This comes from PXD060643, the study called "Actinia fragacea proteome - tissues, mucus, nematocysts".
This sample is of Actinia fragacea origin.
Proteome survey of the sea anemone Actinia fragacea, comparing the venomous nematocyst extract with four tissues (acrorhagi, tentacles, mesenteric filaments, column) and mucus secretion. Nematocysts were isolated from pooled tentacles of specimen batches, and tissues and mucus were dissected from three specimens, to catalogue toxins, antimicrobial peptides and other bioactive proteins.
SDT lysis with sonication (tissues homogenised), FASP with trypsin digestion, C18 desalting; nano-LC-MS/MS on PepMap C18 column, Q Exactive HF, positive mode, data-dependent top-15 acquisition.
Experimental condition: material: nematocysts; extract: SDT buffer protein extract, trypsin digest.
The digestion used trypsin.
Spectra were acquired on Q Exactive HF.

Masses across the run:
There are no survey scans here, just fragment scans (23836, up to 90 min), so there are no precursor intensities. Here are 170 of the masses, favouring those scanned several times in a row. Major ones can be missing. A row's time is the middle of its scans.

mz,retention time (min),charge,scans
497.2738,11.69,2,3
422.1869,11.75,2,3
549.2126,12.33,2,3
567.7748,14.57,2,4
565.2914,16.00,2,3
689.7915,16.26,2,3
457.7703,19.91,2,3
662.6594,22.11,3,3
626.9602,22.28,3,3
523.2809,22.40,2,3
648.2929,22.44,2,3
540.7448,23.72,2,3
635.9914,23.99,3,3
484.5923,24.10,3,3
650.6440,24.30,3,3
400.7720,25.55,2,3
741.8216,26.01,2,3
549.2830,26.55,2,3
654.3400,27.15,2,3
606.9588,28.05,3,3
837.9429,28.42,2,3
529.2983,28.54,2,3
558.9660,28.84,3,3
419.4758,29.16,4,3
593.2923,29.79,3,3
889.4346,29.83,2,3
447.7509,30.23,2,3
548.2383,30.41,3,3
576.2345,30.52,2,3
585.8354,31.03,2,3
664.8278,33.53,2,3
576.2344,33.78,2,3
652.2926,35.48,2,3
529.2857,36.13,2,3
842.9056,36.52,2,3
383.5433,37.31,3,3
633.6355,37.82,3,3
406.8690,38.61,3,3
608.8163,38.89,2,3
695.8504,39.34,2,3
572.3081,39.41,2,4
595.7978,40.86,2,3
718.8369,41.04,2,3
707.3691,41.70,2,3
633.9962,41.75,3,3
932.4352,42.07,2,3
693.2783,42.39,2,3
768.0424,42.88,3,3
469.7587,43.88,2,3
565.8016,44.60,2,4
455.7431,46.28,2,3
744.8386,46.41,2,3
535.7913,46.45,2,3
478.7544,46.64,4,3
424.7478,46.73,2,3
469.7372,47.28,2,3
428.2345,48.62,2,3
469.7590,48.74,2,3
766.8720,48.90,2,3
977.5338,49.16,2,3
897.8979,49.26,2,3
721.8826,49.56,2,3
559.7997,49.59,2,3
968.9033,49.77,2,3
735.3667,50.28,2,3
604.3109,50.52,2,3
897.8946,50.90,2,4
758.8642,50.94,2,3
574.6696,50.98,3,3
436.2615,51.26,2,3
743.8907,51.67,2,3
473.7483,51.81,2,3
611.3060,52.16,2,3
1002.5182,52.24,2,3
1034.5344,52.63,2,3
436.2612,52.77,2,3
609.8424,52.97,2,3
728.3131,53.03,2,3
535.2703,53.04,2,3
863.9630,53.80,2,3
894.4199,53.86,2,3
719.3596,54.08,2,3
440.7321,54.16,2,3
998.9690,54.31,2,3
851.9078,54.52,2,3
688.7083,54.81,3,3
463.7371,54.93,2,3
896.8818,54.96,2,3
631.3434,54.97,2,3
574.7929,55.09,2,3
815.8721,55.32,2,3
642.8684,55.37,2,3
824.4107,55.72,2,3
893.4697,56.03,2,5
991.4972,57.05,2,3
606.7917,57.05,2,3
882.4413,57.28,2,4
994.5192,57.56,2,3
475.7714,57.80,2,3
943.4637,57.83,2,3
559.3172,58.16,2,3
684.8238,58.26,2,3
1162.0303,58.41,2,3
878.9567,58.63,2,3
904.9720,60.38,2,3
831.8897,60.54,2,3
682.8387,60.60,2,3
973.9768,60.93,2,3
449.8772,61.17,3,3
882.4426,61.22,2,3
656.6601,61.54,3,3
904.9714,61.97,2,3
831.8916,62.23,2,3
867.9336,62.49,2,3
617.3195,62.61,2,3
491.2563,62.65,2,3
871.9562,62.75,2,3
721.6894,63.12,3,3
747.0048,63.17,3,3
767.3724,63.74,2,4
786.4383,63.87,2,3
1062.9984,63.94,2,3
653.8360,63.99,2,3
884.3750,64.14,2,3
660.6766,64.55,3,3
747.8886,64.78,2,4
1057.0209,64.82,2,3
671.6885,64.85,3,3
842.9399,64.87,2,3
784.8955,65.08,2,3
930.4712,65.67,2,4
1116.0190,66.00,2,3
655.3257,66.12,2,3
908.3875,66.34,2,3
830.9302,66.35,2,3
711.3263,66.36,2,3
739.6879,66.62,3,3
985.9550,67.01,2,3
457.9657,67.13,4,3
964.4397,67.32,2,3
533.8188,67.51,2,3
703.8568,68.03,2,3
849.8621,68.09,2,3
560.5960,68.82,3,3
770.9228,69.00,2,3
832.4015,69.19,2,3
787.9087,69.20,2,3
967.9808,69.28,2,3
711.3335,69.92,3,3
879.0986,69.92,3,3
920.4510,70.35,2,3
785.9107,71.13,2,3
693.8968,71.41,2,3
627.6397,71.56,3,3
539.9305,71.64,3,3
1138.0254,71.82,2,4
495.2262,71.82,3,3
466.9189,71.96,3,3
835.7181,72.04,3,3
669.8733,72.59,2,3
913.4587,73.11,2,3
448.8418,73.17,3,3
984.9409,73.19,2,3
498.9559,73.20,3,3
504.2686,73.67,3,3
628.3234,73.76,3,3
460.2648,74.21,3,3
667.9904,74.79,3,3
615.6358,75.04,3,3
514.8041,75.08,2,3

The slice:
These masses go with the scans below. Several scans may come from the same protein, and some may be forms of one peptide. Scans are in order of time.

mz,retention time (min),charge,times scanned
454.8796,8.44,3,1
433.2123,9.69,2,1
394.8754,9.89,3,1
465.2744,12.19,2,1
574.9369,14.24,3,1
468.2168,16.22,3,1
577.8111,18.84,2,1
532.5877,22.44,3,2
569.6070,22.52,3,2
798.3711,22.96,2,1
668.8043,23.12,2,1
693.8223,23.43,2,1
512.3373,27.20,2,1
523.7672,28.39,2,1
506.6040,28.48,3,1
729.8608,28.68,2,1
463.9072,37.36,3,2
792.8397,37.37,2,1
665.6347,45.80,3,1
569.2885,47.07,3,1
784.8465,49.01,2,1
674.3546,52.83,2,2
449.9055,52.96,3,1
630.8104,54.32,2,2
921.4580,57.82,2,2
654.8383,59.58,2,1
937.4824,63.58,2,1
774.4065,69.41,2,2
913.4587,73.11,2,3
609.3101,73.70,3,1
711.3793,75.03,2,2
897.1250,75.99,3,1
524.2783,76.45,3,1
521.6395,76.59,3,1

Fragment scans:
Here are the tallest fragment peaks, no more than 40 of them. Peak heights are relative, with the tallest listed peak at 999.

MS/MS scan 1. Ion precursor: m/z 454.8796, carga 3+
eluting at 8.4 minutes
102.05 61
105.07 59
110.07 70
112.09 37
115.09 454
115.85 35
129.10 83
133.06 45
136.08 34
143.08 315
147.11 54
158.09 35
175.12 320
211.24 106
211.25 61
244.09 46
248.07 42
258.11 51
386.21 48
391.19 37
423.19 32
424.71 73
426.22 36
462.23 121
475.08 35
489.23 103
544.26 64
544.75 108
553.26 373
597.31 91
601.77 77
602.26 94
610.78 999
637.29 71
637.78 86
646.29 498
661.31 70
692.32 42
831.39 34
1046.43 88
Putative peptide: AADQERTEATDR
Confidence in the match: high
Alternative assignments: none
Fragment matches: y1 = 175.12, y3 = 391.19, y4 = 462.23, y6 = 692.32, y7++ = 424.71, y8++ = 489.23, y9++ = 553.26, y10++ = 610.78, y11++ = 646.29, b2 = 143.08, b3 = 258.11, y1-NH3 = 158.09, y7-NH3 = 831.39, y9-H2O++ = 544.26, y9-NH3++ = 544.75, y10-H2O++ = 601.77, y10-NH3++ = 602.26, y11-H2O++ = 637.29, y11-NH3++ = 637.78, a2 = 115.09, internal DQ = 244.09, immonium E = 102.05, immonium R-NH3 = 112.09

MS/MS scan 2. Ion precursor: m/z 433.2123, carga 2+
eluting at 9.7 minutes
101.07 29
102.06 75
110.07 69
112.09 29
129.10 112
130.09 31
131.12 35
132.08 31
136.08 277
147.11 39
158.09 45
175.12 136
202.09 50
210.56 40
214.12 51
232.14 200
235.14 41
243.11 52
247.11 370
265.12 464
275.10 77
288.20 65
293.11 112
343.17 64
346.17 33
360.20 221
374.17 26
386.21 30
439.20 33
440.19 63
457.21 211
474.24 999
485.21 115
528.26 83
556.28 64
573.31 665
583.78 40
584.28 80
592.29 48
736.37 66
Putative peptide: EYVNQGR
Confidence in the match: high
Alternative assignments: none
Fragment matches: y1 = 175.12, y2 = 232.14, y3 = 360.20, y4 = 474.24, y5 = 573.31, y6 = 736.37, b2 = 293.11, y1-NH3 = 158.09, y3-NH3 = 343.17, y4-NH3 = 457.21, y5-NH3 = 556.28, b2-H2O = 275.10, b3-H2O = 374.17, a1 = 102.06, a2 = 265.12, internal VN = 214.12, internal NQ = 243.11, immonium Q = 101.07, immonium R-NH3 = 112.09, immonium Y = 136.08

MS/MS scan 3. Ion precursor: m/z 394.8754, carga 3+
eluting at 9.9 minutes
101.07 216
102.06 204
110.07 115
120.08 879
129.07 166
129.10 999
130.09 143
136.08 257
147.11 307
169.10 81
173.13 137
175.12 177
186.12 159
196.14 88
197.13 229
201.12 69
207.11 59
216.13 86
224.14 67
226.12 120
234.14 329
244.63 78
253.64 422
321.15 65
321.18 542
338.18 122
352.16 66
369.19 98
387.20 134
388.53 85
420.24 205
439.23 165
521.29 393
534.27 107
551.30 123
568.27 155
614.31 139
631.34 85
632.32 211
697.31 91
Putative peptide: GKGGSFQTVSSK
Confidence in the match: high
Alternative assignments: none
Fragment matches: y1 = 147.11, y2 = 234.14, y3 = 321.18, y4 = 420.24, y5 = 521.29, b2 = 186.12, b5 = 387.20, b6 = 534.27, y1-H2O = 129.10, y1-NH3 = 130.09, y2-H2O = 216.13, y6-H2O = 631.34, y6-NH3 = 632.32, b2-NH3 = 169.10, b3-NH3 = 226.12, b5-H2O = 369.19, internal TV-CO = 173.13, internal TV = 201.12, immonium Q = 101.07, immonium F = 120.08

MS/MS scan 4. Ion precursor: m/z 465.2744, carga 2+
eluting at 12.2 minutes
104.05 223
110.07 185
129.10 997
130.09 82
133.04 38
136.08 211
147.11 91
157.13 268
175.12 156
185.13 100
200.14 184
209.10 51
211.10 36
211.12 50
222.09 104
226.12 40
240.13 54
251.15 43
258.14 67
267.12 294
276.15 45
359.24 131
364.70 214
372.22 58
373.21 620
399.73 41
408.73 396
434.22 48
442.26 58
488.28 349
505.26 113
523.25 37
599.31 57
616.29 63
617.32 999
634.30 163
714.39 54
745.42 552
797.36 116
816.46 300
Putative peptide: LAKEEALR
Confidence in the match: high
Alternative assignments: none
Fragment matches: y1 = 175.12, y3 = 359.24, y4 = 488.28, y5 = 617.32, y6 = 745.42, y6++ = 373.21, y7 = 816.46, y7++ = 408.73, b2 = 185.13, b4 = 442.26, y5-H2O = 599.31, y6-NH3++ = 364.70, y7-H2O++ = 399.73, a2 = 157.13, internal AK = 200.14, internal KE-H2O = 240.13, internal KE = 258.14
Probable co-eluting peptide: MYEAGTEK [z=2] - y1 = 147.11, y2 = 276.15, y4 = 434.22, y5 = 505.26, y6 = 634.30, y7 = 797.36

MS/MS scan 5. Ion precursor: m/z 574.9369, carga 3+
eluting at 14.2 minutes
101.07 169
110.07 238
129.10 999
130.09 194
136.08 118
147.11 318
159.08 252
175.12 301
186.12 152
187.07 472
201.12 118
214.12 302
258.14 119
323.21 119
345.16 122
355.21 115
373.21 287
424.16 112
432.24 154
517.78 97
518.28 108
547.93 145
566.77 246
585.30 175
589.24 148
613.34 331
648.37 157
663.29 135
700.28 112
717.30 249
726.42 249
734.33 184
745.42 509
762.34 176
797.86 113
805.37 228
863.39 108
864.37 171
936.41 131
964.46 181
Putative peptide: KDDTEQM(ox)NPPKFEK
Confidence in the match: fairly high
Alternative assignments: none
Fragment matches: y1 = 147.11, y5 = 648.37, y6 = 745.42, y6++ = 373.21, y13++ = 797.86, b5 = 589.24, b6 = 717.30, y1-H2O = 129.10, y1-NH3 = 130.09, y2-H2O = 258.14, b6-NH3 = 700.28, b7-NH3++ = 424.16, internal PPK = 323.21, immonium Q = 101.07

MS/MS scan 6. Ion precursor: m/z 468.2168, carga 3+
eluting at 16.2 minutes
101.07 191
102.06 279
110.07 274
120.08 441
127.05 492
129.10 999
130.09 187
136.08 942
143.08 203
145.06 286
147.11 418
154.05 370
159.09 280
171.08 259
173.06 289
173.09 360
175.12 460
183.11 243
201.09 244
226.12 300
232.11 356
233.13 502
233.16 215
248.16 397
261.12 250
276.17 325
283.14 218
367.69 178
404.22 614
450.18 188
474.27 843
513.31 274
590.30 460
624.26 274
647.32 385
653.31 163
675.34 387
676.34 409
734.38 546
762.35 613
Putative peptide: AMM(ox)SANKEFETK
Confidence in the match: medium
Alternative assignments: AM(ox)MSANKEFETK (very low)
The peaks do not settle the modification site.
Fragment matches for the first candidate: y1 = 147.11, y2 = 248.16, y5 = 653.31, y1-H2O = 129.10, y1-NH3 = 130.09, immonium E = 102.06, immonium F = 120.08

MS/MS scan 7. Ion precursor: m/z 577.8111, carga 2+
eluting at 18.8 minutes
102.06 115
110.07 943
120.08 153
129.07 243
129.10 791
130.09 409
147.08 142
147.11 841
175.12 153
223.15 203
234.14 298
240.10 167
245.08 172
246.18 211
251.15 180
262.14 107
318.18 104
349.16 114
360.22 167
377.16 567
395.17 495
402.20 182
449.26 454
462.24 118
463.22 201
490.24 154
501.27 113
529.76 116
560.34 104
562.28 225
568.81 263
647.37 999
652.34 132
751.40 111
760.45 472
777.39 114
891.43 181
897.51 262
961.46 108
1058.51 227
Putative peptide: EQHISSLNVK
Confidence in the match: high
Alternative assignments: none
Fragment matches: y1 = 147.11, y2 = 246.18, y3 = 360.22, y5 = 560.34, y6 = 647.37, y7 = 760.45, y8 = 897.51, y8++ = 449.26, b3 = 395.17, y1-H2O = 129.10, y1-NH3 = 130.09, b2-H2O = 240.10, b3-H2O = 377.16, b4-H2O = 490.24, b7-H2O = 777.39, b8-H2O = 891.43, a1 = 102.06, precursor-H2O++ = 568.81, internal HI-CO = 223.15, internal HI = 251.15, internal SSLN = 402.20, immonium H = 110.07

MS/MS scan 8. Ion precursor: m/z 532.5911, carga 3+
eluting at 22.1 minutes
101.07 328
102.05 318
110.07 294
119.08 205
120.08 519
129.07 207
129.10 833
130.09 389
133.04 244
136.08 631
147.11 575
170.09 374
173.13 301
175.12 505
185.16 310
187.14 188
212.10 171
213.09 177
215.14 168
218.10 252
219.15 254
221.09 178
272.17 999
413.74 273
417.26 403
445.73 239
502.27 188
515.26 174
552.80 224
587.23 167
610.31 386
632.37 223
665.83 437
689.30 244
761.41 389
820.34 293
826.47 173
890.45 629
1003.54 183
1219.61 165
Putative peptide: M(ox)TQDTLEEVRTEK
Confidence in the match: high
Alternative assignments: none
Fragment matches: y1 = 147.11, y5 = 632.37, y6 = 761.41, y7 = 890.45, y7++ = 445.73, y8 = 1003.54, y8++ = 502.27, y9++ = 552.80, y10 = 1219.61, y10++ = 610.31, y1-H2O = 129.10, y1-NH3 = 130.09, y11-NH3++ = 665.83, a2 = 221.09, immonium Q = 101.07, immonium E = 102.05

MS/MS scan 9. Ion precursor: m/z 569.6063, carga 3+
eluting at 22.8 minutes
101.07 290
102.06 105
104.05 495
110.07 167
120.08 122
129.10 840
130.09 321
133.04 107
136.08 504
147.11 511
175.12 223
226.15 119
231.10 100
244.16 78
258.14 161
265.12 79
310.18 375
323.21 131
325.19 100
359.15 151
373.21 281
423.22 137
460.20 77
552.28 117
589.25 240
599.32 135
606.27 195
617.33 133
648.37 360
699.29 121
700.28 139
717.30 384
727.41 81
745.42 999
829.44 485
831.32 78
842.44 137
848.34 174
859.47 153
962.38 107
Against scan 5, this peptide measures about 15.99 Da lighter. Shared peaks include that scan's b5, b6, y1, y5, y6 and y6++.
Putative peptide: KDDTEQMNPPKFEK
Confidence in the match: high
Alternative assignments: none
Fragment matches: y1 = 147.11, y3 = 423.22, y5 = 648.37, y6 = 745.42, y6++ = 373.21, y7 = 859.47, b3 = 359.15, b4 = 460.20, b5 = 589.25, b6 = 717.30, b7 = 848.34, b8 = 962.38, y1-H2O = 129.10, y1-NH3 = 130.09, y2-H2O = 258.14, y6-H2O = 727.41, y7-NH3 = 842.44, b6-H2O = 699.29, b6-NH3 = 700.28, b7-NH3 = 831.32, internal PK = 226.15, internal TE = 231.10, internal PPK = 323.21, internal PPKFE = 599.32, immonium Q = 101.07, immonium E = 102.06, immonium M = 104.05, immonium F = 120.08

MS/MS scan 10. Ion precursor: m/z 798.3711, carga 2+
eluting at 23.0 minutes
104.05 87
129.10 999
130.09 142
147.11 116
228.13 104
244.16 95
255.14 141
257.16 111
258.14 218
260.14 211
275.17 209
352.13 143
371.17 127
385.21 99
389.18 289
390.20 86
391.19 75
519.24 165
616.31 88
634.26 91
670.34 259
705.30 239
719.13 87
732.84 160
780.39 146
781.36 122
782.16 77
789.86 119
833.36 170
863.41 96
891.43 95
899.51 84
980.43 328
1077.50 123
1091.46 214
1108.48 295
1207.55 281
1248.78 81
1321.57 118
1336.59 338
Putative peptide: MKEVQFQADEDQK
Confidence in the match: high
Alternative assignments: none
Fragment matches: y1 = 147.11, y2 = 275.17, y3 = 390.20, y4 = 519.24, y5 = 634.26, y6 = 705.30, y7 = 833.36, y8 = 980.43, y9 = 1108.48, y10 = 1207.55, y11 = 1336.59, y12++ = 732.84, b2 = 260.14, b3 = 389.18, b5 = 616.31, b7 = 891.43, b9 = 1077.50, b11 = 1321.57, y1-H2O = 129.10, y1-NH3 = 130.09, y2-H2O = 257.16, y2-NH3 = 258.14, y9-NH3 = 1091.46, b3-H2O = 371.17, precursor-NH3++ = 789.86, internal VQ = 228.13, immonium M = 104.05

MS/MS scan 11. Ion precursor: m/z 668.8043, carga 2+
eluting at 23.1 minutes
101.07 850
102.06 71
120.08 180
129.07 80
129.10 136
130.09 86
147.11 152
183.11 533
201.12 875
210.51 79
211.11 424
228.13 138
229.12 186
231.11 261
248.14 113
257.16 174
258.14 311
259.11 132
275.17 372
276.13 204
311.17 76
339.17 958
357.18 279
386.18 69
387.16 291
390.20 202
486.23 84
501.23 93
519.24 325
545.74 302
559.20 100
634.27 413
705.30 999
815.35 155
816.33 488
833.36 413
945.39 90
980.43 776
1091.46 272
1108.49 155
Compared with scan 10, the neutral mass is about 259.13 Da lighter. Recurring here: scan 10's y2, y3, y4, y5, y6, y7, y8 and y9. Moved by the same mass: that scan's b5 to 357.18 (b3 here).
Putative peptide: EVQFQADEDQK
Confidence in the match: high
Alternative assignments: none
Fragment matches: y1 = 147.11, y2 = 275.17, y3 = 390.20, y4 = 519.24, y5 = 634.27, y6 = 705.30, y7 = 833.36, y8 = 980.43, y9 = 1108.49, b2 = 229.12, b3 = 357.18, y1-H2O = 129.10, y1-NH3 = 130.09, y2-H2O = 257.16, y2-NH3 = 258.14, y4-H2O = 501.23, y7-H2O = 815.35, y7-NH3 = 816.33, y9-NH3 = 1091.46, y9-H2O++ = 545.74, b2-H2O = 211.11, b3-H2O = 339.17, b4-H2O = 486.23, a1 = 102.06, a2 = 201.12, internal VQ = 228.13, internal QF-CO = 248.14, internal QF = 276.13, immonium Q = 101.07, immonium F = 120.08

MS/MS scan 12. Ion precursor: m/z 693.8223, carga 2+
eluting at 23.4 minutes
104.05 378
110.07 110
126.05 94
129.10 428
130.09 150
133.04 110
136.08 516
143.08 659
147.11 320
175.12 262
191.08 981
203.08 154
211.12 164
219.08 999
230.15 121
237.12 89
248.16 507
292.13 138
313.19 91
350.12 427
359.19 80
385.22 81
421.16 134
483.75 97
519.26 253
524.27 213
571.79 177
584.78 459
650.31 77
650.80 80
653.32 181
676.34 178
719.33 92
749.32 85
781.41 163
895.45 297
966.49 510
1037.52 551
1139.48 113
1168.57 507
Putative peptide: AMMSANKEFETK
Confidence in the match: high
Alternative assignments: none
Fragment matches: y1 = 147.11, y2 = 248.16, y4 = 524.27, y5 = 653.32, y6 = 781.41, y7 = 895.45, y8 = 966.49, y8++ = 483.75, b2 = 203.08, b4 = 421.16, b10 = 1139.48, y1-H2O = 129.10, y1-NH3 = 130.09, y2-H2O = 230.15, y3-H2O = 359.19, internal MMS = 350.12, immonium M = 104.05

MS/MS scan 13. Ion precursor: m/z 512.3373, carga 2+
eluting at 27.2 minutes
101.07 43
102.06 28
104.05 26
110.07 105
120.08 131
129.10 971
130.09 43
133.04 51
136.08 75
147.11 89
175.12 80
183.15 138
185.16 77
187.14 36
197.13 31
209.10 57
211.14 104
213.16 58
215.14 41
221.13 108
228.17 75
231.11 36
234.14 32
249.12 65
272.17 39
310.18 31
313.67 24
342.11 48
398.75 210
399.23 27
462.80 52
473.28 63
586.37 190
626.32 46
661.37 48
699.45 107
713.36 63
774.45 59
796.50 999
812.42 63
Putative peptide: VKPLLQVAR
Confidence in the match: high
Alternative assignments: none
Fragment matches: y1 = 175.12, y4 = 473.28, y5 = 586.37, y6 = 699.45, y7 = 796.50, y7++ = 398.75, y8++ = 462.80, b2 = 228.17, b2-NH3 = 211.14, immonium Q = 101.07

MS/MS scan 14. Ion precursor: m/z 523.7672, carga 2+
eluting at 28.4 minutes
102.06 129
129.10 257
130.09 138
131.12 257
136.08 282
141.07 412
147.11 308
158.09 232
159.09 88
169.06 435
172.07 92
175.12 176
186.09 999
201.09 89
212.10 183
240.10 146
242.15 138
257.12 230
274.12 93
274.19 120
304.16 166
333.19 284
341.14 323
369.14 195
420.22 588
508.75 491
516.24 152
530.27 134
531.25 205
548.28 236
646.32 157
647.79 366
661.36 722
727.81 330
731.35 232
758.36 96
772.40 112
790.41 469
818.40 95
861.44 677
Putative peptide: ANAELQSWK
Confidence in the match: high
Alternative assignments: none
Fragment matches: y1 = 147.11, y2 = 333.19, y3 = 420.22, y4 = 548.28, y5 = 661.36, y6 = 790.41, y7 = 861.44, b2 = 186.09, b3 = 257.12, y1-H2O = 129.10, y1-NH3 = 130.09, y4-H2O = 530.27, y4-NH3 = 531.25, y6-H2O = 772.40, b2-NH3 = 169.06, b3-NH3 = 240.10, b4-NH3 = 369.14, a2 = 158.09, internal AE = 201.09, internal LQ = 242.15, internal SW = 274.12, immonium E = 102.06, immonium W = 159.09

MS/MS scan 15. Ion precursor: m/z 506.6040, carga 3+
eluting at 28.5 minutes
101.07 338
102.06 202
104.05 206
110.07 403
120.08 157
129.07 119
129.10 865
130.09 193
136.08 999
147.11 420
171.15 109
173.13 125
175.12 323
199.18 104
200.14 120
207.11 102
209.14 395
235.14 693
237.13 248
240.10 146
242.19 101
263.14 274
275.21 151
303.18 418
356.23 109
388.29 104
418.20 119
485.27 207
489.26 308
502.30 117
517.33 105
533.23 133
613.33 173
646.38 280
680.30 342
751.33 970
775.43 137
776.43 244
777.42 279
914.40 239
Putative peptide: KNLEQQMEELKK
Confidence in the match: high
Alternative assignments: none
Fragment matches: y1 = 147.11, y2 = 275.21, y3 = 388.29, y4 = 517.33, y5 = 646.38, y6 = 777.42, b3 = 356.23, b4 = 485.27, b5 = 613.33, y1-H2O = 129.10, y1-NH3 = 130.09, immonium Q = 101.07, immonium E = 102.06, immonium M = 104.05

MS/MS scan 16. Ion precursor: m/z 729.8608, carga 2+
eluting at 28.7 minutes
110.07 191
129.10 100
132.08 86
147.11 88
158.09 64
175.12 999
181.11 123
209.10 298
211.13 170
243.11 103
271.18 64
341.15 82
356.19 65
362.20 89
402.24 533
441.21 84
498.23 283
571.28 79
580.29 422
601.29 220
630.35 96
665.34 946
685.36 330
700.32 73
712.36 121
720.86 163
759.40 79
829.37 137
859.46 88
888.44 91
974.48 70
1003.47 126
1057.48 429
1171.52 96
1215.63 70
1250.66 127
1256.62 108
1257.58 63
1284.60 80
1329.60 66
Putative peptide: LADRDEEIDNLR
Confidence in the match: high
Alternative assignments: none
Fragment matches: y1 = 175.12, y3 = 402.24, y5 = 630.35, y6 = 759.40, y7 = 888.44, y8 = 1003.47, y9++ = 580.29, b5 = 571.28, b6 = 700.32, b7 = 829.37, b9 = 1057.48, b10 = 1171.52, b11 = 1284.60, y1-NH3 = 158.09, y2-NH3 = 271.18, a11 = 1256.62, precursor-H2O++ = 720.86

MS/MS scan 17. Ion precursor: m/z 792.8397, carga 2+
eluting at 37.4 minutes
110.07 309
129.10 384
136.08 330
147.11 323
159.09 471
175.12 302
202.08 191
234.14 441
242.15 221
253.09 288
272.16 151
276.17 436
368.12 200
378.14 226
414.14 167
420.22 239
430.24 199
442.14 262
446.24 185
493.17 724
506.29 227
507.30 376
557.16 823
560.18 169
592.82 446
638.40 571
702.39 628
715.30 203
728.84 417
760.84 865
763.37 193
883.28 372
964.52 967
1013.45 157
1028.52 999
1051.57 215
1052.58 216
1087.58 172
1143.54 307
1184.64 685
Putative peptide: (ac)-M(ox)DHDPNDPVAM(ox)LR
Confidence in the match: fairly high
Alternative assignments: none
Fragment matches: y1 = 175.12, y6 = 702.39, y9 = 1028.52, y10 = 1143.54, b3 = 442.14, b4 = 557.16, b7 = 883.28, y6-CH4SO = 638.40, y9-CH4SO = 964.52, b3-CH4SO = 378.14, b4-CH4SO = 493.17, a3 = 414.14, precursor-CH4SO++ = 760.84, internal DHD = 368.12, immonium H = 110.07

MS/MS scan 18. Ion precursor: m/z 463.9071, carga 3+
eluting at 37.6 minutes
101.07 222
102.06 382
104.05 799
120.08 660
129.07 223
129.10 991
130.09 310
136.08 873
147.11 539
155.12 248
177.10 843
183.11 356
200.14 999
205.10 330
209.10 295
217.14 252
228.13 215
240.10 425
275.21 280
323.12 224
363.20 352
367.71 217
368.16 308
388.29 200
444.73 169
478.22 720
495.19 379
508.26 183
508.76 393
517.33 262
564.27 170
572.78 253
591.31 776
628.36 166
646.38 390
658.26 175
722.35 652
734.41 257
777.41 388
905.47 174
Relative to scan 15, this peptide measures about 128.09 Da lighter. Recurring here: that scan's y1, y2, y3, y4, y5 and y6. Shifted by that mass: that scan's b3 to 228.13 (b2 here).
Putative peptide: NLEQQMEELKK
Confidence in the match: high
Alternative assignments: none
Fragment matches: y1 = 147.11, y2 = 275.21, y3 = 388.29, y4 = 517.33, y5 = 646.38, y6 = 777.41, y7 = 905.47, b2 = 228.13, y1-H2O = 129.10, y1-NH3 = 130.09, y5-H2O = 628.36, y7-NH3++ = 444.73, y8-H2O++ = 508.26, y8-NH3++ = 508.76, y9-H2O++ = 572.78, a2 = 200.14, immonium Q = 101.07, immonium E = 102.06, immonium M = 104.05

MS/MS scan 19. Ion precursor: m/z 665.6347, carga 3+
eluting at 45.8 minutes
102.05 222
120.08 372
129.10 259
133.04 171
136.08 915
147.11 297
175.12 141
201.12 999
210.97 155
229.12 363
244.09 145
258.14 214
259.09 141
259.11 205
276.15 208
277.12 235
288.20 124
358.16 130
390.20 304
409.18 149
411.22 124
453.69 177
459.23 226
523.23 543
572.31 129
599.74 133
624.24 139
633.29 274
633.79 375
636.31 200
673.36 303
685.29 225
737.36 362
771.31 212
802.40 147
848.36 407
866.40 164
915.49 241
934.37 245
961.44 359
Putative peptide: DLEEQSLANEETINSM(ox)R
Confidence in the match: high
Alternative assignments: none
Fragment matches: y1 = 175.12, y3 = 409.18, y4 = 523.23, y5 = 636.31, y6 = 737.36, y7 = 866.40, b2 = 229.12, b3 = 358.16, y4-CH4SO = 459.23, y5-CH4SO = 572.31, y6-CH4SO = 673.36, y7-CH4SO = 802.40, a2 = 201.12, immonium E = 102.05

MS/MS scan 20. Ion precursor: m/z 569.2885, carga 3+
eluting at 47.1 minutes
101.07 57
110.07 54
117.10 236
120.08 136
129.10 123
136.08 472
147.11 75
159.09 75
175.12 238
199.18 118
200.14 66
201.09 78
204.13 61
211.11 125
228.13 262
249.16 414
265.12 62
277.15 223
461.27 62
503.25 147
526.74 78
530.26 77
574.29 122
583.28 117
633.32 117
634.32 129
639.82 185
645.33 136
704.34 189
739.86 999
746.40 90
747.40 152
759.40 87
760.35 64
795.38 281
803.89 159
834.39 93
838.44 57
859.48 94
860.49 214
Putative peptide: unidentified

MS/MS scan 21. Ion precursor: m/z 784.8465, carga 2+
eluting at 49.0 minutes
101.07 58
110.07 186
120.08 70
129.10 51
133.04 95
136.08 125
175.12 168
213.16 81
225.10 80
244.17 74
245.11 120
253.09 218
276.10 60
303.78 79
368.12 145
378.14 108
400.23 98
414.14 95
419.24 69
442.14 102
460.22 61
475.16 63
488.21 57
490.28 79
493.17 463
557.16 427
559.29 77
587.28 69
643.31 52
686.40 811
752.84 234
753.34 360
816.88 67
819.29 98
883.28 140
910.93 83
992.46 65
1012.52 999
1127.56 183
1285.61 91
Compared with scan 17, the neutral mass is about 15.99 Da lighter. The peaks in common include scan 17's b3, b4, b7 and y1. Shifted by that mass: that scan's y6 to 686.40, y9 to 1012.52, y10 to 1127.56.
Putative peptide: (ac)-M(ox)DHDPNDPVAMLR
Confidence in the match: high
Alternative assignments: none
Fragment matches: y1 = 175.12, y3 = 419.24, y4 = 490.28, y6 = 686.40, y9 = 1012.52, y10 = 1127.56, b3 = 442.14, b4 = 557.16, b7 = 883.28, b3-CH4SO = 378.14, b4-CH4SO = 493.17, b7-CH4SO = 819.29, a3 = 414.14, precursor-CH4SO++ = 752.84, internal DH-CO = 225.10, internal DH = 253.09, internal DHD = 368.12, immonium H = 110.07, precursor-CH4SO++ M+1 = 753.34

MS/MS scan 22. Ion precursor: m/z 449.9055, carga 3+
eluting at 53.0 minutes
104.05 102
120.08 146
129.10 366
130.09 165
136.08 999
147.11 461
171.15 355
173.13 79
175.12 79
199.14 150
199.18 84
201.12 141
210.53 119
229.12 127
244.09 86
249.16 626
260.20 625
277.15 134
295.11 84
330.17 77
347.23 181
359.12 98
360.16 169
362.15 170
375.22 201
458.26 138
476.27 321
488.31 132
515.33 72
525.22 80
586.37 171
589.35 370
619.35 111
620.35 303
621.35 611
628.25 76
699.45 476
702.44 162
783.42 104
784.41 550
Putative peptide: IDDQSSLIESLK
Confidence in the match: high
Alternative assignments: none
Fragment matches: y1 = 147.11, y2 = 260.20, y3 = 347.23, y4 = 476.27, y5 = 589.35, y6 = 702.44, b2 = 229.12, y1-H2O = 129.10, y1-NH3 = 130.09, y4-H2O = 458.26, b6-H2O = 628.25, a2 = 201.12, internal IES = 330.17, internal DDQ = 359.12

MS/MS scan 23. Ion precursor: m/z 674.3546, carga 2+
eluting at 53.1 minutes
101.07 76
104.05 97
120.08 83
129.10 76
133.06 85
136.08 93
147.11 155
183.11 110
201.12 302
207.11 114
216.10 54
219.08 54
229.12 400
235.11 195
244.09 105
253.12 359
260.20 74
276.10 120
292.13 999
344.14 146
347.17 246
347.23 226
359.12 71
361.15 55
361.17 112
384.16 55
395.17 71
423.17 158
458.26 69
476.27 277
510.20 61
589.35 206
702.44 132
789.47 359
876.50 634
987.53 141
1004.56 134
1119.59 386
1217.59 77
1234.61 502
The same neutral mass as scan 22, in a different charge state and at about the same time. Shared peaks include that scan's b2, y1, y2, y3, y4, y5 and y6.
Putative peptide: IDDQSSLIESLK
Confidence in the match: high
Alternative assignments: none
Fragment matches: y1 = 147.11, y2 = 260.20, y3 = 347.23, y4 = 476.27, y5 = 589.35, y6 = 702.44, y7 = 789.47, y8 = 876.50, y9 = 1004.56, y10 = 1119.59, y11 = 1234.61, b2 = 229.12, b3 = 344.14, y1-H2O = 129.10, y4-H2O = 458.26, y9-NH3 = 987.53, y11-NH3 = 1217.59, a2 = 201.12, internal QS = 216.10, internal DQ = 244.09, internal DDQ = 359.12, immonium Q = 101.07

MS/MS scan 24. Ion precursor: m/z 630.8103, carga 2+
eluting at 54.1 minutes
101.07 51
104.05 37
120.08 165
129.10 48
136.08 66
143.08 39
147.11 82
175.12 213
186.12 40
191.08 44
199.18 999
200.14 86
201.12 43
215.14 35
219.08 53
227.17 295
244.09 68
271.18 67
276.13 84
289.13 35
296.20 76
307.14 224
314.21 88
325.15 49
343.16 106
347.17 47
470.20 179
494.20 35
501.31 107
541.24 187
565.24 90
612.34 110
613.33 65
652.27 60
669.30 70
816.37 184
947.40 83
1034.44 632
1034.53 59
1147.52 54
Putative peptide: IISMFQAYC(cam)K
Confidence in the match: high
Alternative assignments: none
Fragment matches: y1 = 147.11, y2 = 307.14, y3 = 470.20, y4 = 541.24, y5 = 669.30, y6 = 816.37, y7 = 947.40, y8 = 1034.44, y9 = 1147.52, b2 = 227.17, b3 = 314.21, y1-H2O = 129.10, y2-H2O = 289.13, y5-NH3 = 652.27, b3-H2O = 296.20, a2 = 199.18, internal SM-CO = 191.08, internal IS = 201.12, internal SM = 219.08, internal FQ = 276.13, internal FQA = 347.17, internal SMFQ = 494.20, immonium Q = 101.07, immonium M = 104.05, immonium F = 120.08, immonium Y = 136.08

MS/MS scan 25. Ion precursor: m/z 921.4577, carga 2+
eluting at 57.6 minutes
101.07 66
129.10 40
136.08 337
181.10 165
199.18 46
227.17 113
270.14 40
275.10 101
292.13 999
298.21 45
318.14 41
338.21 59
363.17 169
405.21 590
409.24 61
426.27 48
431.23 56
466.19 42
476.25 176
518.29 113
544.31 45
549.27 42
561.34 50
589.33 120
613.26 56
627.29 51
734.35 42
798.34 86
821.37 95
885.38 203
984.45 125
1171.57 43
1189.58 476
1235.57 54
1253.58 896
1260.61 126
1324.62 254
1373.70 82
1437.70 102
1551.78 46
Putative peptide: YQILAPTAVSGQFM(ox)DGK
Confidence in the match: high
Alternative assignments: none
Fragment matches: y4 = 466.19, y5 = 613.26, y7 = 798.34, y8 = 885.38, y9 = 984.45, y12 = 1253.58, y12++ = 627.29, y13 = 1324.62, y14 = 1437.70, b2 = 292.13, b3 = 405.21, b4 = 518.29, b5 = 589.33, y1-H2O = 129.10, y5-CH4SO = 549.27, y7-CH4SO = 734.35, y8-CH4SO = 821.37, y12-CH4SO = 1189.58, y12-H2O = 1235.57, y13-CH4SO = 1260.61, y14-CH4SO = 1373.70, b2-NH3 = 275.10, a5 = 561.34, internal IL-CO = 199.18, internal IL = 227.17, internal APT = 270.14, internal ILA = 298.21, internal QILA = 426.27, immonium Q = 101.07, immonium Y = 136.08

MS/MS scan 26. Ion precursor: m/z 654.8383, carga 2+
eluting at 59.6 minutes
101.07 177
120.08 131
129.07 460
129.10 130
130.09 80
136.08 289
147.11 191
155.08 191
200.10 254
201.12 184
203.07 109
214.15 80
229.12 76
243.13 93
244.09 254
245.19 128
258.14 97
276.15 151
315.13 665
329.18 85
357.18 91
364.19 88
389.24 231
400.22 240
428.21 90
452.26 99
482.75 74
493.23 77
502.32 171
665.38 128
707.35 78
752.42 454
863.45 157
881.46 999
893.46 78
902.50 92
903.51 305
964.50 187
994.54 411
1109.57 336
Putative peptide: AGADIESYLLEK
Confidence in the match: high
Alternative assignments: none
Fragment matches: y1 = 147.11, y2 = 276.15, y3 = 389.24, y4 = 502.32, y5 = 665.38, y6 = 752.42, y7 = 881.46, y8 = 994.54, y9 = 1109.57, b2 = 129.07, b3 = 200.10, b4 = 315.13, b5 = 428.21, y1-H2O = 129.10, y1-NH3 = 130.09, y2-H2O = 258.14, y7-H2O = 863.45, a2 = 101.07, a5 = 400.22, internal DI-CO = 201.12, internal DI = 229.12, internal IE = 243.13, internal GAD = 244.09, internal GADI = 357.18, internal SYL = 364.19, internal IESY = 493.23, immonium Y = 136.08

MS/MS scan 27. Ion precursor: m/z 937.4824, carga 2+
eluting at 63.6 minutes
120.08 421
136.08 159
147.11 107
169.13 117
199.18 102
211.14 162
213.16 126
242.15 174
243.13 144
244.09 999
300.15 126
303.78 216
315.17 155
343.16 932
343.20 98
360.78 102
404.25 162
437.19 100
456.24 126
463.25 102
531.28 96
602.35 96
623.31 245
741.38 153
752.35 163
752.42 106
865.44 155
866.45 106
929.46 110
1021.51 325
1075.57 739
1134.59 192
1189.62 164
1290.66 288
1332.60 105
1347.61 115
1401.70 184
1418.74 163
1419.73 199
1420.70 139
Putative peptide: DQVIQTNPILEAYGNAK
Confidence in the match: high
Alternative assignments: none
Fragment matches: y1 = 147.11, y6 = 623.31, y7 = 752.35, y8 = 865.44, y10 = 1075.57, y11 = 1189.62, y12 = 1290.66, b2 = 244.09, b3 = 343.16, b4 = 456.24, y13-NH3 = 1401.70, a3 = 315.17, internal PI = 211.14, internal VI = 213.16, internal IQ = 242.15, internal LE = 243.13, internal IQT = 343.20, immonium Y = 136.08

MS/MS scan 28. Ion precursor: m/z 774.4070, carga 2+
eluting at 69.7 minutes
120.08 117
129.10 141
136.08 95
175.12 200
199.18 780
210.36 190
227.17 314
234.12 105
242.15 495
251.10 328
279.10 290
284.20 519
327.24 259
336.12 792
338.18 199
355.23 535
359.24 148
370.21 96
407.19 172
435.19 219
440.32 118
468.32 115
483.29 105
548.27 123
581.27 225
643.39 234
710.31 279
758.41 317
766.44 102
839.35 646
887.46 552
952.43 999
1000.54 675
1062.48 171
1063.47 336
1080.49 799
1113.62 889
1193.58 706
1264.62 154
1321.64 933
Putative peptide: LLGALQLEENEYR
Confidence in the match: high
Alternative assignments: none
Fragment matches: y1 = 175.12, y2 = 338.18, y4 = 581.27, y5 = 710.31, y6 = 839.35, y7 = 952.43, y8 = 1080.49, y9 = 1193.58, y10 = 1264.62, y11 = 1321.64, b2 = 227.17, b3 = 284.20, b4 = 355.23, b5 = 468.32, y8-H2O = 1062.48, y8-NH3 = 1063.47, a2 = 199.18, a4 = 327.24, a5 = 440.32, internal LQ = 242.15, internal GALQ = 370.21, immonium Y = 136.08

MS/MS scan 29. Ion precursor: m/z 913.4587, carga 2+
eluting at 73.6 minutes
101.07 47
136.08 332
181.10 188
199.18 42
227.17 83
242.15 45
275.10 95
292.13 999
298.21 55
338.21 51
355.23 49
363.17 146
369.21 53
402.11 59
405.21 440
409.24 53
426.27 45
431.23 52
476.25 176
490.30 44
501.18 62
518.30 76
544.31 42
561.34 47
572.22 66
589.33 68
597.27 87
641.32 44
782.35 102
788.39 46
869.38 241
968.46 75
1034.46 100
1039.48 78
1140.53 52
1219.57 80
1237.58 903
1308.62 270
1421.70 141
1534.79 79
Relative to scan 25, the neutral mass is about 16.00 Da lighter. Recurring here: that scan's b2, b3, b4 and b5. Moved by the same mass: scan 25's y5 to 597.27, y7 to 782.35, y8 to 869.38, y9 to 968.46, y12 to 1237.58.
Putative peptide: YQILAPTAVSGQFMDGK
Confidence in the match: high
Alternative assignments: none
Fragment matches: y5 = 597.27, y7 = 782.35, y8 = 869.38, y9 = 968.46, y10 = 1039.48, y11 = 1140.53, y12 = 1237.58, y13 = 1308.62, y14 = 1421.70, y15 = 1534.79, b2 = 292.13, b3 = 405.21, b4 = 518.30, b5 = 589.33, y12-H2O = 1219.57, b2-NH3 = 275.10, a4 = 490.30, a5 = 561.34, internal IL-CO = 199.18, internal IL = 227.17, internal QI = 242.15, internal ILA = 298.21, internal QIL = 355.23, internal PTAV = 369.21, internal QILA = 426.27, immonium Q = 101.07, immonium Y = 136.08

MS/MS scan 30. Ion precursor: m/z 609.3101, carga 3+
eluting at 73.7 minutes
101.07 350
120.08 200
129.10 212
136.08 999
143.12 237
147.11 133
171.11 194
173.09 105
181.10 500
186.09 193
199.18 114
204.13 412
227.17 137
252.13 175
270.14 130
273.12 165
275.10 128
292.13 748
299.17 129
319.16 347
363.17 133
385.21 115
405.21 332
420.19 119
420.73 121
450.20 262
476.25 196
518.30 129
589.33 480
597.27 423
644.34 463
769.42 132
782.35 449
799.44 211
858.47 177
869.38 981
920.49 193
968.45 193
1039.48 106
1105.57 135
The same neutral mass as scan 29, in a different charge state and at about the same time. Shared peaks include that scan's b3, b4, b5, y5, y7, y8, y9 and y10.
Putative peptide: YQILAPTAVSGQFMDGK
Confidence in the match: high
Alternative assignments: none
Fragment matches: y1 = 147.11, y2 = 204.13, y3 = 319.16, y4 = 450.20, y5 = 597.27, y6++ = 363.17, y7 = 782.35, y8 = 869.38, y9 = 968.45, y10 = 1039.48, b2 = 292.13, b3 = 405.21, b4 = 518.30, b5 = 589.33, b8 = 858.47, y1-H2O = 129.10, b2-NH3 = 275.10, b7-H2O = 769.42, internal AV-CO = 143.12, internal AV = 171.11, internal TA = 173.09, internal GQ = 186.09, internal IL-CO = 199.18, internal IL = 227.17, internal APT-H2O = 252.13, internal APT = 270.14, internal SGQ = 273.12, internal SGQF = 420.19, immonium Q = 101.07, immonium F = 120.08, immonium Y = 136.08

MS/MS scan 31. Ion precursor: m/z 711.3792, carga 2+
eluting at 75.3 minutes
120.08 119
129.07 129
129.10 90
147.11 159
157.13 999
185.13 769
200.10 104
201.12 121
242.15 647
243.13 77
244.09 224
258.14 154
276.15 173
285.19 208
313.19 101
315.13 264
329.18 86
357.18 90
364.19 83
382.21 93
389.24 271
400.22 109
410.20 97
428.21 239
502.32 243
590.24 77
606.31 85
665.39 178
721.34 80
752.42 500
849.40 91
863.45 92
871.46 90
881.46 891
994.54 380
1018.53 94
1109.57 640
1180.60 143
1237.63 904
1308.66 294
Against scan 26, the neutral mass is about 113.08 Da heavier. Shared peaks include scan 26's y2, y3, y4, y5, y6, y7, y8 and y9. Shifted by that mass: scan 26's b2 to 242.15 (b3 here), b3 to 313.19 (b4 here), b4 to 428.21 (b5 here).
Putative peptide: LAGADIESYLLEK
Confidence in the match: high
Alternative assignments: none
Fragment matches: y1 = 147.11, y2 = 276.15, y3 = 389.24, y4 = 502.32, y5 = 665.39, y6 = 752.42, y7 = 881.46, y8 = 994.54, y9 = 1109.57, y10 = 1180.60, y11 = 1237.63, y12 = 1308.66, b2 = 185.13, b3 = 242.15, b4 = 313.19, b5 = 428.21, y1-H2O = 129.10, y2-H2O = 258.14, y7-H2O = 863.45, b5-H2O = 410.20, a2 = 157.13, a4 = 285.19, a5 = 400.22, internal AG = 129.07, internal AGA = 200.10, internal IE = 243.13, internal GAD = 244.09, internal AGAD = 315.13, internal GADI = 357.18, internal SYL = 364.19

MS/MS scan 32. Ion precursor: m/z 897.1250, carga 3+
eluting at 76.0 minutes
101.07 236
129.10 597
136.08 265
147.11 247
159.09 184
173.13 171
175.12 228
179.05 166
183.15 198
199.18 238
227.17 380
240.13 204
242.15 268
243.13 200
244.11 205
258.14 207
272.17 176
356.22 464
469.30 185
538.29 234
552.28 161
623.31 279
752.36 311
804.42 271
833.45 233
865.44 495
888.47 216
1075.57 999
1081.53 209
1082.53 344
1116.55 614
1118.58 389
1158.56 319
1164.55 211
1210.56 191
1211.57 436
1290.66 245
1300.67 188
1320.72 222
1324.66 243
Relative to scan 27, this peptide measures about 815.40 Da heavier. Recurring here: that scan's y1, y6, y7, y8, y10 and y12. Shifted by that mass: that scan's b3 to 1158.56 (b11 here).
Putative peptide: EKTGGTLEDQVIQTNPILEAYGNAK
Confidence in the match: fairly high
Alternative assignments: none
Fragment matches: y1 = 147.11, y5 = 552.28, y6 = 623.31, y7 = 752.36, y8 = 865.44, y10 = 1075.57, y10++ = 538.29, y12 = 1290.66, b2 = 258.14, b11 = 1158.56, y1-H2O = 129.10, b2-H2O = 240.13, internal ILE = 356.22, immonium Q = 101.07, immonium Y = 136.08

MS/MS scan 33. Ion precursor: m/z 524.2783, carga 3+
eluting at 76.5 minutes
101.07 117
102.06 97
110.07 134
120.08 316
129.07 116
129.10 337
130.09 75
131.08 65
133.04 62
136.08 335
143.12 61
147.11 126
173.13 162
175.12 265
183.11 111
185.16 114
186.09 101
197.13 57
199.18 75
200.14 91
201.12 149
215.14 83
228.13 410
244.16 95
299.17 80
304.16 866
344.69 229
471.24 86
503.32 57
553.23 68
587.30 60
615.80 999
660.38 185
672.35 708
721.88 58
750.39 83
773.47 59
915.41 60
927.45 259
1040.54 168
Putative peptide: AGVLGQLEDLRDER
Confidence in the match: high
Alternative assignments: none
Fragment matches: y1 = 175.12, y2 = 304.16, y5++ = 344.69, y9++ = 587.30, y10++ = 615.80, y11++ = 672.35, y12++ = 721.88, y13++ = 750.39, b2 = 129.07, b3 = 228.13, y7-NH3 = 915.41, a2 = 101.07, a3 = 200.14, internal GQ = 186.09, internal LGQ = 299.17, internal LEDL = 471.24, immonium E = 102.06

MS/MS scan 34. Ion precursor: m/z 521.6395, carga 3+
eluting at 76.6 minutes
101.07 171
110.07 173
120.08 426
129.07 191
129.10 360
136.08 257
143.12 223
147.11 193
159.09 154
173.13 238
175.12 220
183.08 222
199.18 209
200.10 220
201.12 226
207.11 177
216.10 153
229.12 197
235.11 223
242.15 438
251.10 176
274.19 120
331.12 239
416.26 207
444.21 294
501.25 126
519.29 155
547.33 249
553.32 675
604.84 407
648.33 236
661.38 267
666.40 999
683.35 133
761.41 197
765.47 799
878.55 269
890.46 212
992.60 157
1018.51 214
Putative peptide: AGIIDTNLVLHQLR
Confidence in the match: high
Alternative assignments: none
Fragment matches: y1 = 175.12, y3 = 416.26, y4 = 553.32, y5 = 666.40, y6 = 765.47, y7 = 878.55, y8 = 992.60, y9++ = 547.33, y10++ = 604.84, y11++ = 661.38, b2 = 129.07, b3 = 242.15, a2 = 101.07, internal ID-CO = 201.12, internal TN = 216.10, internal ID = 229.12, internal DTN = 331.12, internal IDTN = 444.21, immonium H = 110.07
Probable co-eluting peptide: AQSFIQELESERK [z=3] - y1 = 147.11, b2 = 200.10, y4 = 519.29, y5 = 648.33, y6 = 761.41, y7 = 890.46, y8 = 1018.51

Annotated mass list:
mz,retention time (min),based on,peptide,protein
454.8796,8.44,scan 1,AADQERTEATDR,"Myosin heavy chain, striated muscle-like isoform X1 (A0A6P8IE54)"
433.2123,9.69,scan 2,EYVNQGR,"Myosin heavy chain, striated muscle-like isoform X1 (A0A6P8IE54)"
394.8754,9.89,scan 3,GKGGSFQTVSSK,"Myosin heavy chain, striated muscle-like isoform X1 (A0A6P8IE54)"
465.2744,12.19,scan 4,LAKEEALR,"Myosin heavy chain, striated muscle-like isoform X1 (A0A6P8IE54)"
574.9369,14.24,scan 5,KDDTEQM(ox)NPPKFEK,"Myosin heavy chain, striated muscle-like isoform X1 (A0A6P8IE54)"
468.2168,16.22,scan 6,AMM(ox)SANKEFETK (site uncertain),"Myosin heavy chain, striated muscle-like isoform X1 (A0A6P8IE54)"
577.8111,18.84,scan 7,EQHISSLNVK,"Myosin heavy chain, striated muscle-like isoform X1 (A0A6P8IE54)"
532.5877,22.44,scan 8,M(ox)TQDTLEEVRTEK,"Myosin heavy chain, striated muscle-like isoform X1 (A0A6P8IE54)"
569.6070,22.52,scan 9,KDDTEQMNPPKFEK,"Myosin heavy chain, striated muscle-like isoform X1 (A0A6P8IE54)"
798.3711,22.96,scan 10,MKEVQFQADEDQK,"Myosin heavy chain, striated muscle-like isoform X1 (A0A6P8IE54)"
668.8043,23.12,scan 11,EVQFQADEDQK,"Myosin heavy chain, striated muscle-like isoform X1 (A0A6P8IE54)"
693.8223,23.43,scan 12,AMMSANKEFETK,"Myosin heavy chain, striated muscle-like isoform X1 (A0A6P8IE54)"
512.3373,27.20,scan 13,VKPLLQVAR,"Myosin heavy chain, striated muscle-like isoform X1 (A0A6P8IE54)"
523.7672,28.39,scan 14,ANAELQSWK,"Myosin heavy chain, striated muscle-like isoform X1 (A0A6P8IE54)"
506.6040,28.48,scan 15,KNLEQQMEELKK,"Myosin heavy chain, striated muscle-like isoform X1 (A0A6P8IE54)"
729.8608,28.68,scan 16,LADRDEEIDNLR,"Myosin heavy chain, striated muscle-like isoform X1 (A0A6P8IE54)"
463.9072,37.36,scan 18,NLEQQMEELKK,"Myosin heavy chain, striated muscle-like isoform X1 (A0A6P8IE54)"
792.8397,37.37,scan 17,(ac)-M(ox)DHDPNDPVAM(ox)LR,"Myosin heavy chain, striated muscle-like isoform X1 (A0A6P8IE54)"
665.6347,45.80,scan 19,DLEEQSLANEETINSM(ox)R,"Myosin heavy chain, striated muscle-like isoform X1 (A0A6P8IE54)"
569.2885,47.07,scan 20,not assigned,-
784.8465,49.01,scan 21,(ac)-M(ox)DHDPNDPVAMLR,"Myosin heavy chain, striated muscle-like isoform X1 (A0A6P8IE54)"
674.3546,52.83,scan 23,IDDQSSLIESLK,"Myosin heavy chain, striated muscle-like isoform X1 (A0A6P8IE54)"
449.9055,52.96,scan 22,IDDQSSLIESLK,"Myosin heavy chain, striated muscle-like isoform X1 (A0A6P8IE54)"
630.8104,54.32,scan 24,IISMFQAYC(cam)K,"Myosin heavy chain, striated muscle-like isoform X1 (A0A6P8IE54)"
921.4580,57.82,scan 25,YQILAPTAVSGQFM(ox)DGK,"Myosin heavy chain, striated muscle-like isoform X1 (A0A6P8IE54)"
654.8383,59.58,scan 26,AGADIESYLLEK,"Myosin heavy chain, striated muscle-like isoform X1 (A0A6P8IE54)"
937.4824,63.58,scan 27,DQVIQTNPILEAYGNAK,"Myosin heavy chain, striated muscle-like isoform X1 (A0A6P8IE54)"
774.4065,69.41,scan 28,LLGALQLEENEYR,"Myosin heavy chain, striated muscle-like isoform X1 (A0A6P8IE54)"
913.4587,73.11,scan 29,YQILAPTAVSGQFMDGK,"Myosin heavy chain, striated muscle-like isoform X1 (A0A6P8IE54)"
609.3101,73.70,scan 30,YQILAPTAVSGQFMDGK,"Myosin heavy chain, striated muscle-like isoform X1 (A0A6P8IE54)"
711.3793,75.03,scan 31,LAGADIESYLLEK,"Myosin heavy chain, striated muscle-like isoform X1 (A0A6P8IE54)"
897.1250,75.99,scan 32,EKTGGTLEDQVIQTNPILEAYGNAK,"Myosin heavy chain, striated muscle-like isoform X1 (A0A6P8IE54)"
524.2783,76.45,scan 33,AGVLGQLEDLRDER,"Myosin heavy chain, striated muscle-like isoform X1 (A0A6P8IE54)"
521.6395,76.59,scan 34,AGIIDTNLVLHQLR,"Myosin heavy chain, striated muscle-like isoform X1 (A0A6P8IE54)"

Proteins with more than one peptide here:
- Scans 1, 2, 3, 4, 5, 6, 7, 8, 9, 10, 11, 12, 13, 14, 15, 16, 17, 18, 19, 21, 22, 23, 24, 25, 26, 27, 28, 29, 30, 31, 32, 33 and 34: 27 peptides of Myosin heavy chain, striated muscle-like isoform X1 (LOC116299520, A0A6P8IE54, Actinia tenebrosa). These scans cover residues 1-13, 18-29, 68-81, 206-230, 254-266, 406-412, 630-641, 672-685, 713-729, 735-747, 757-770, 774-783, 826-834, 853-860, 1051-1063, 1074-1095, 1167-1183, 1296-1307, 1354-1362, 1566-1577, 1691-1702 and 1837-1849 of its 1948 residues.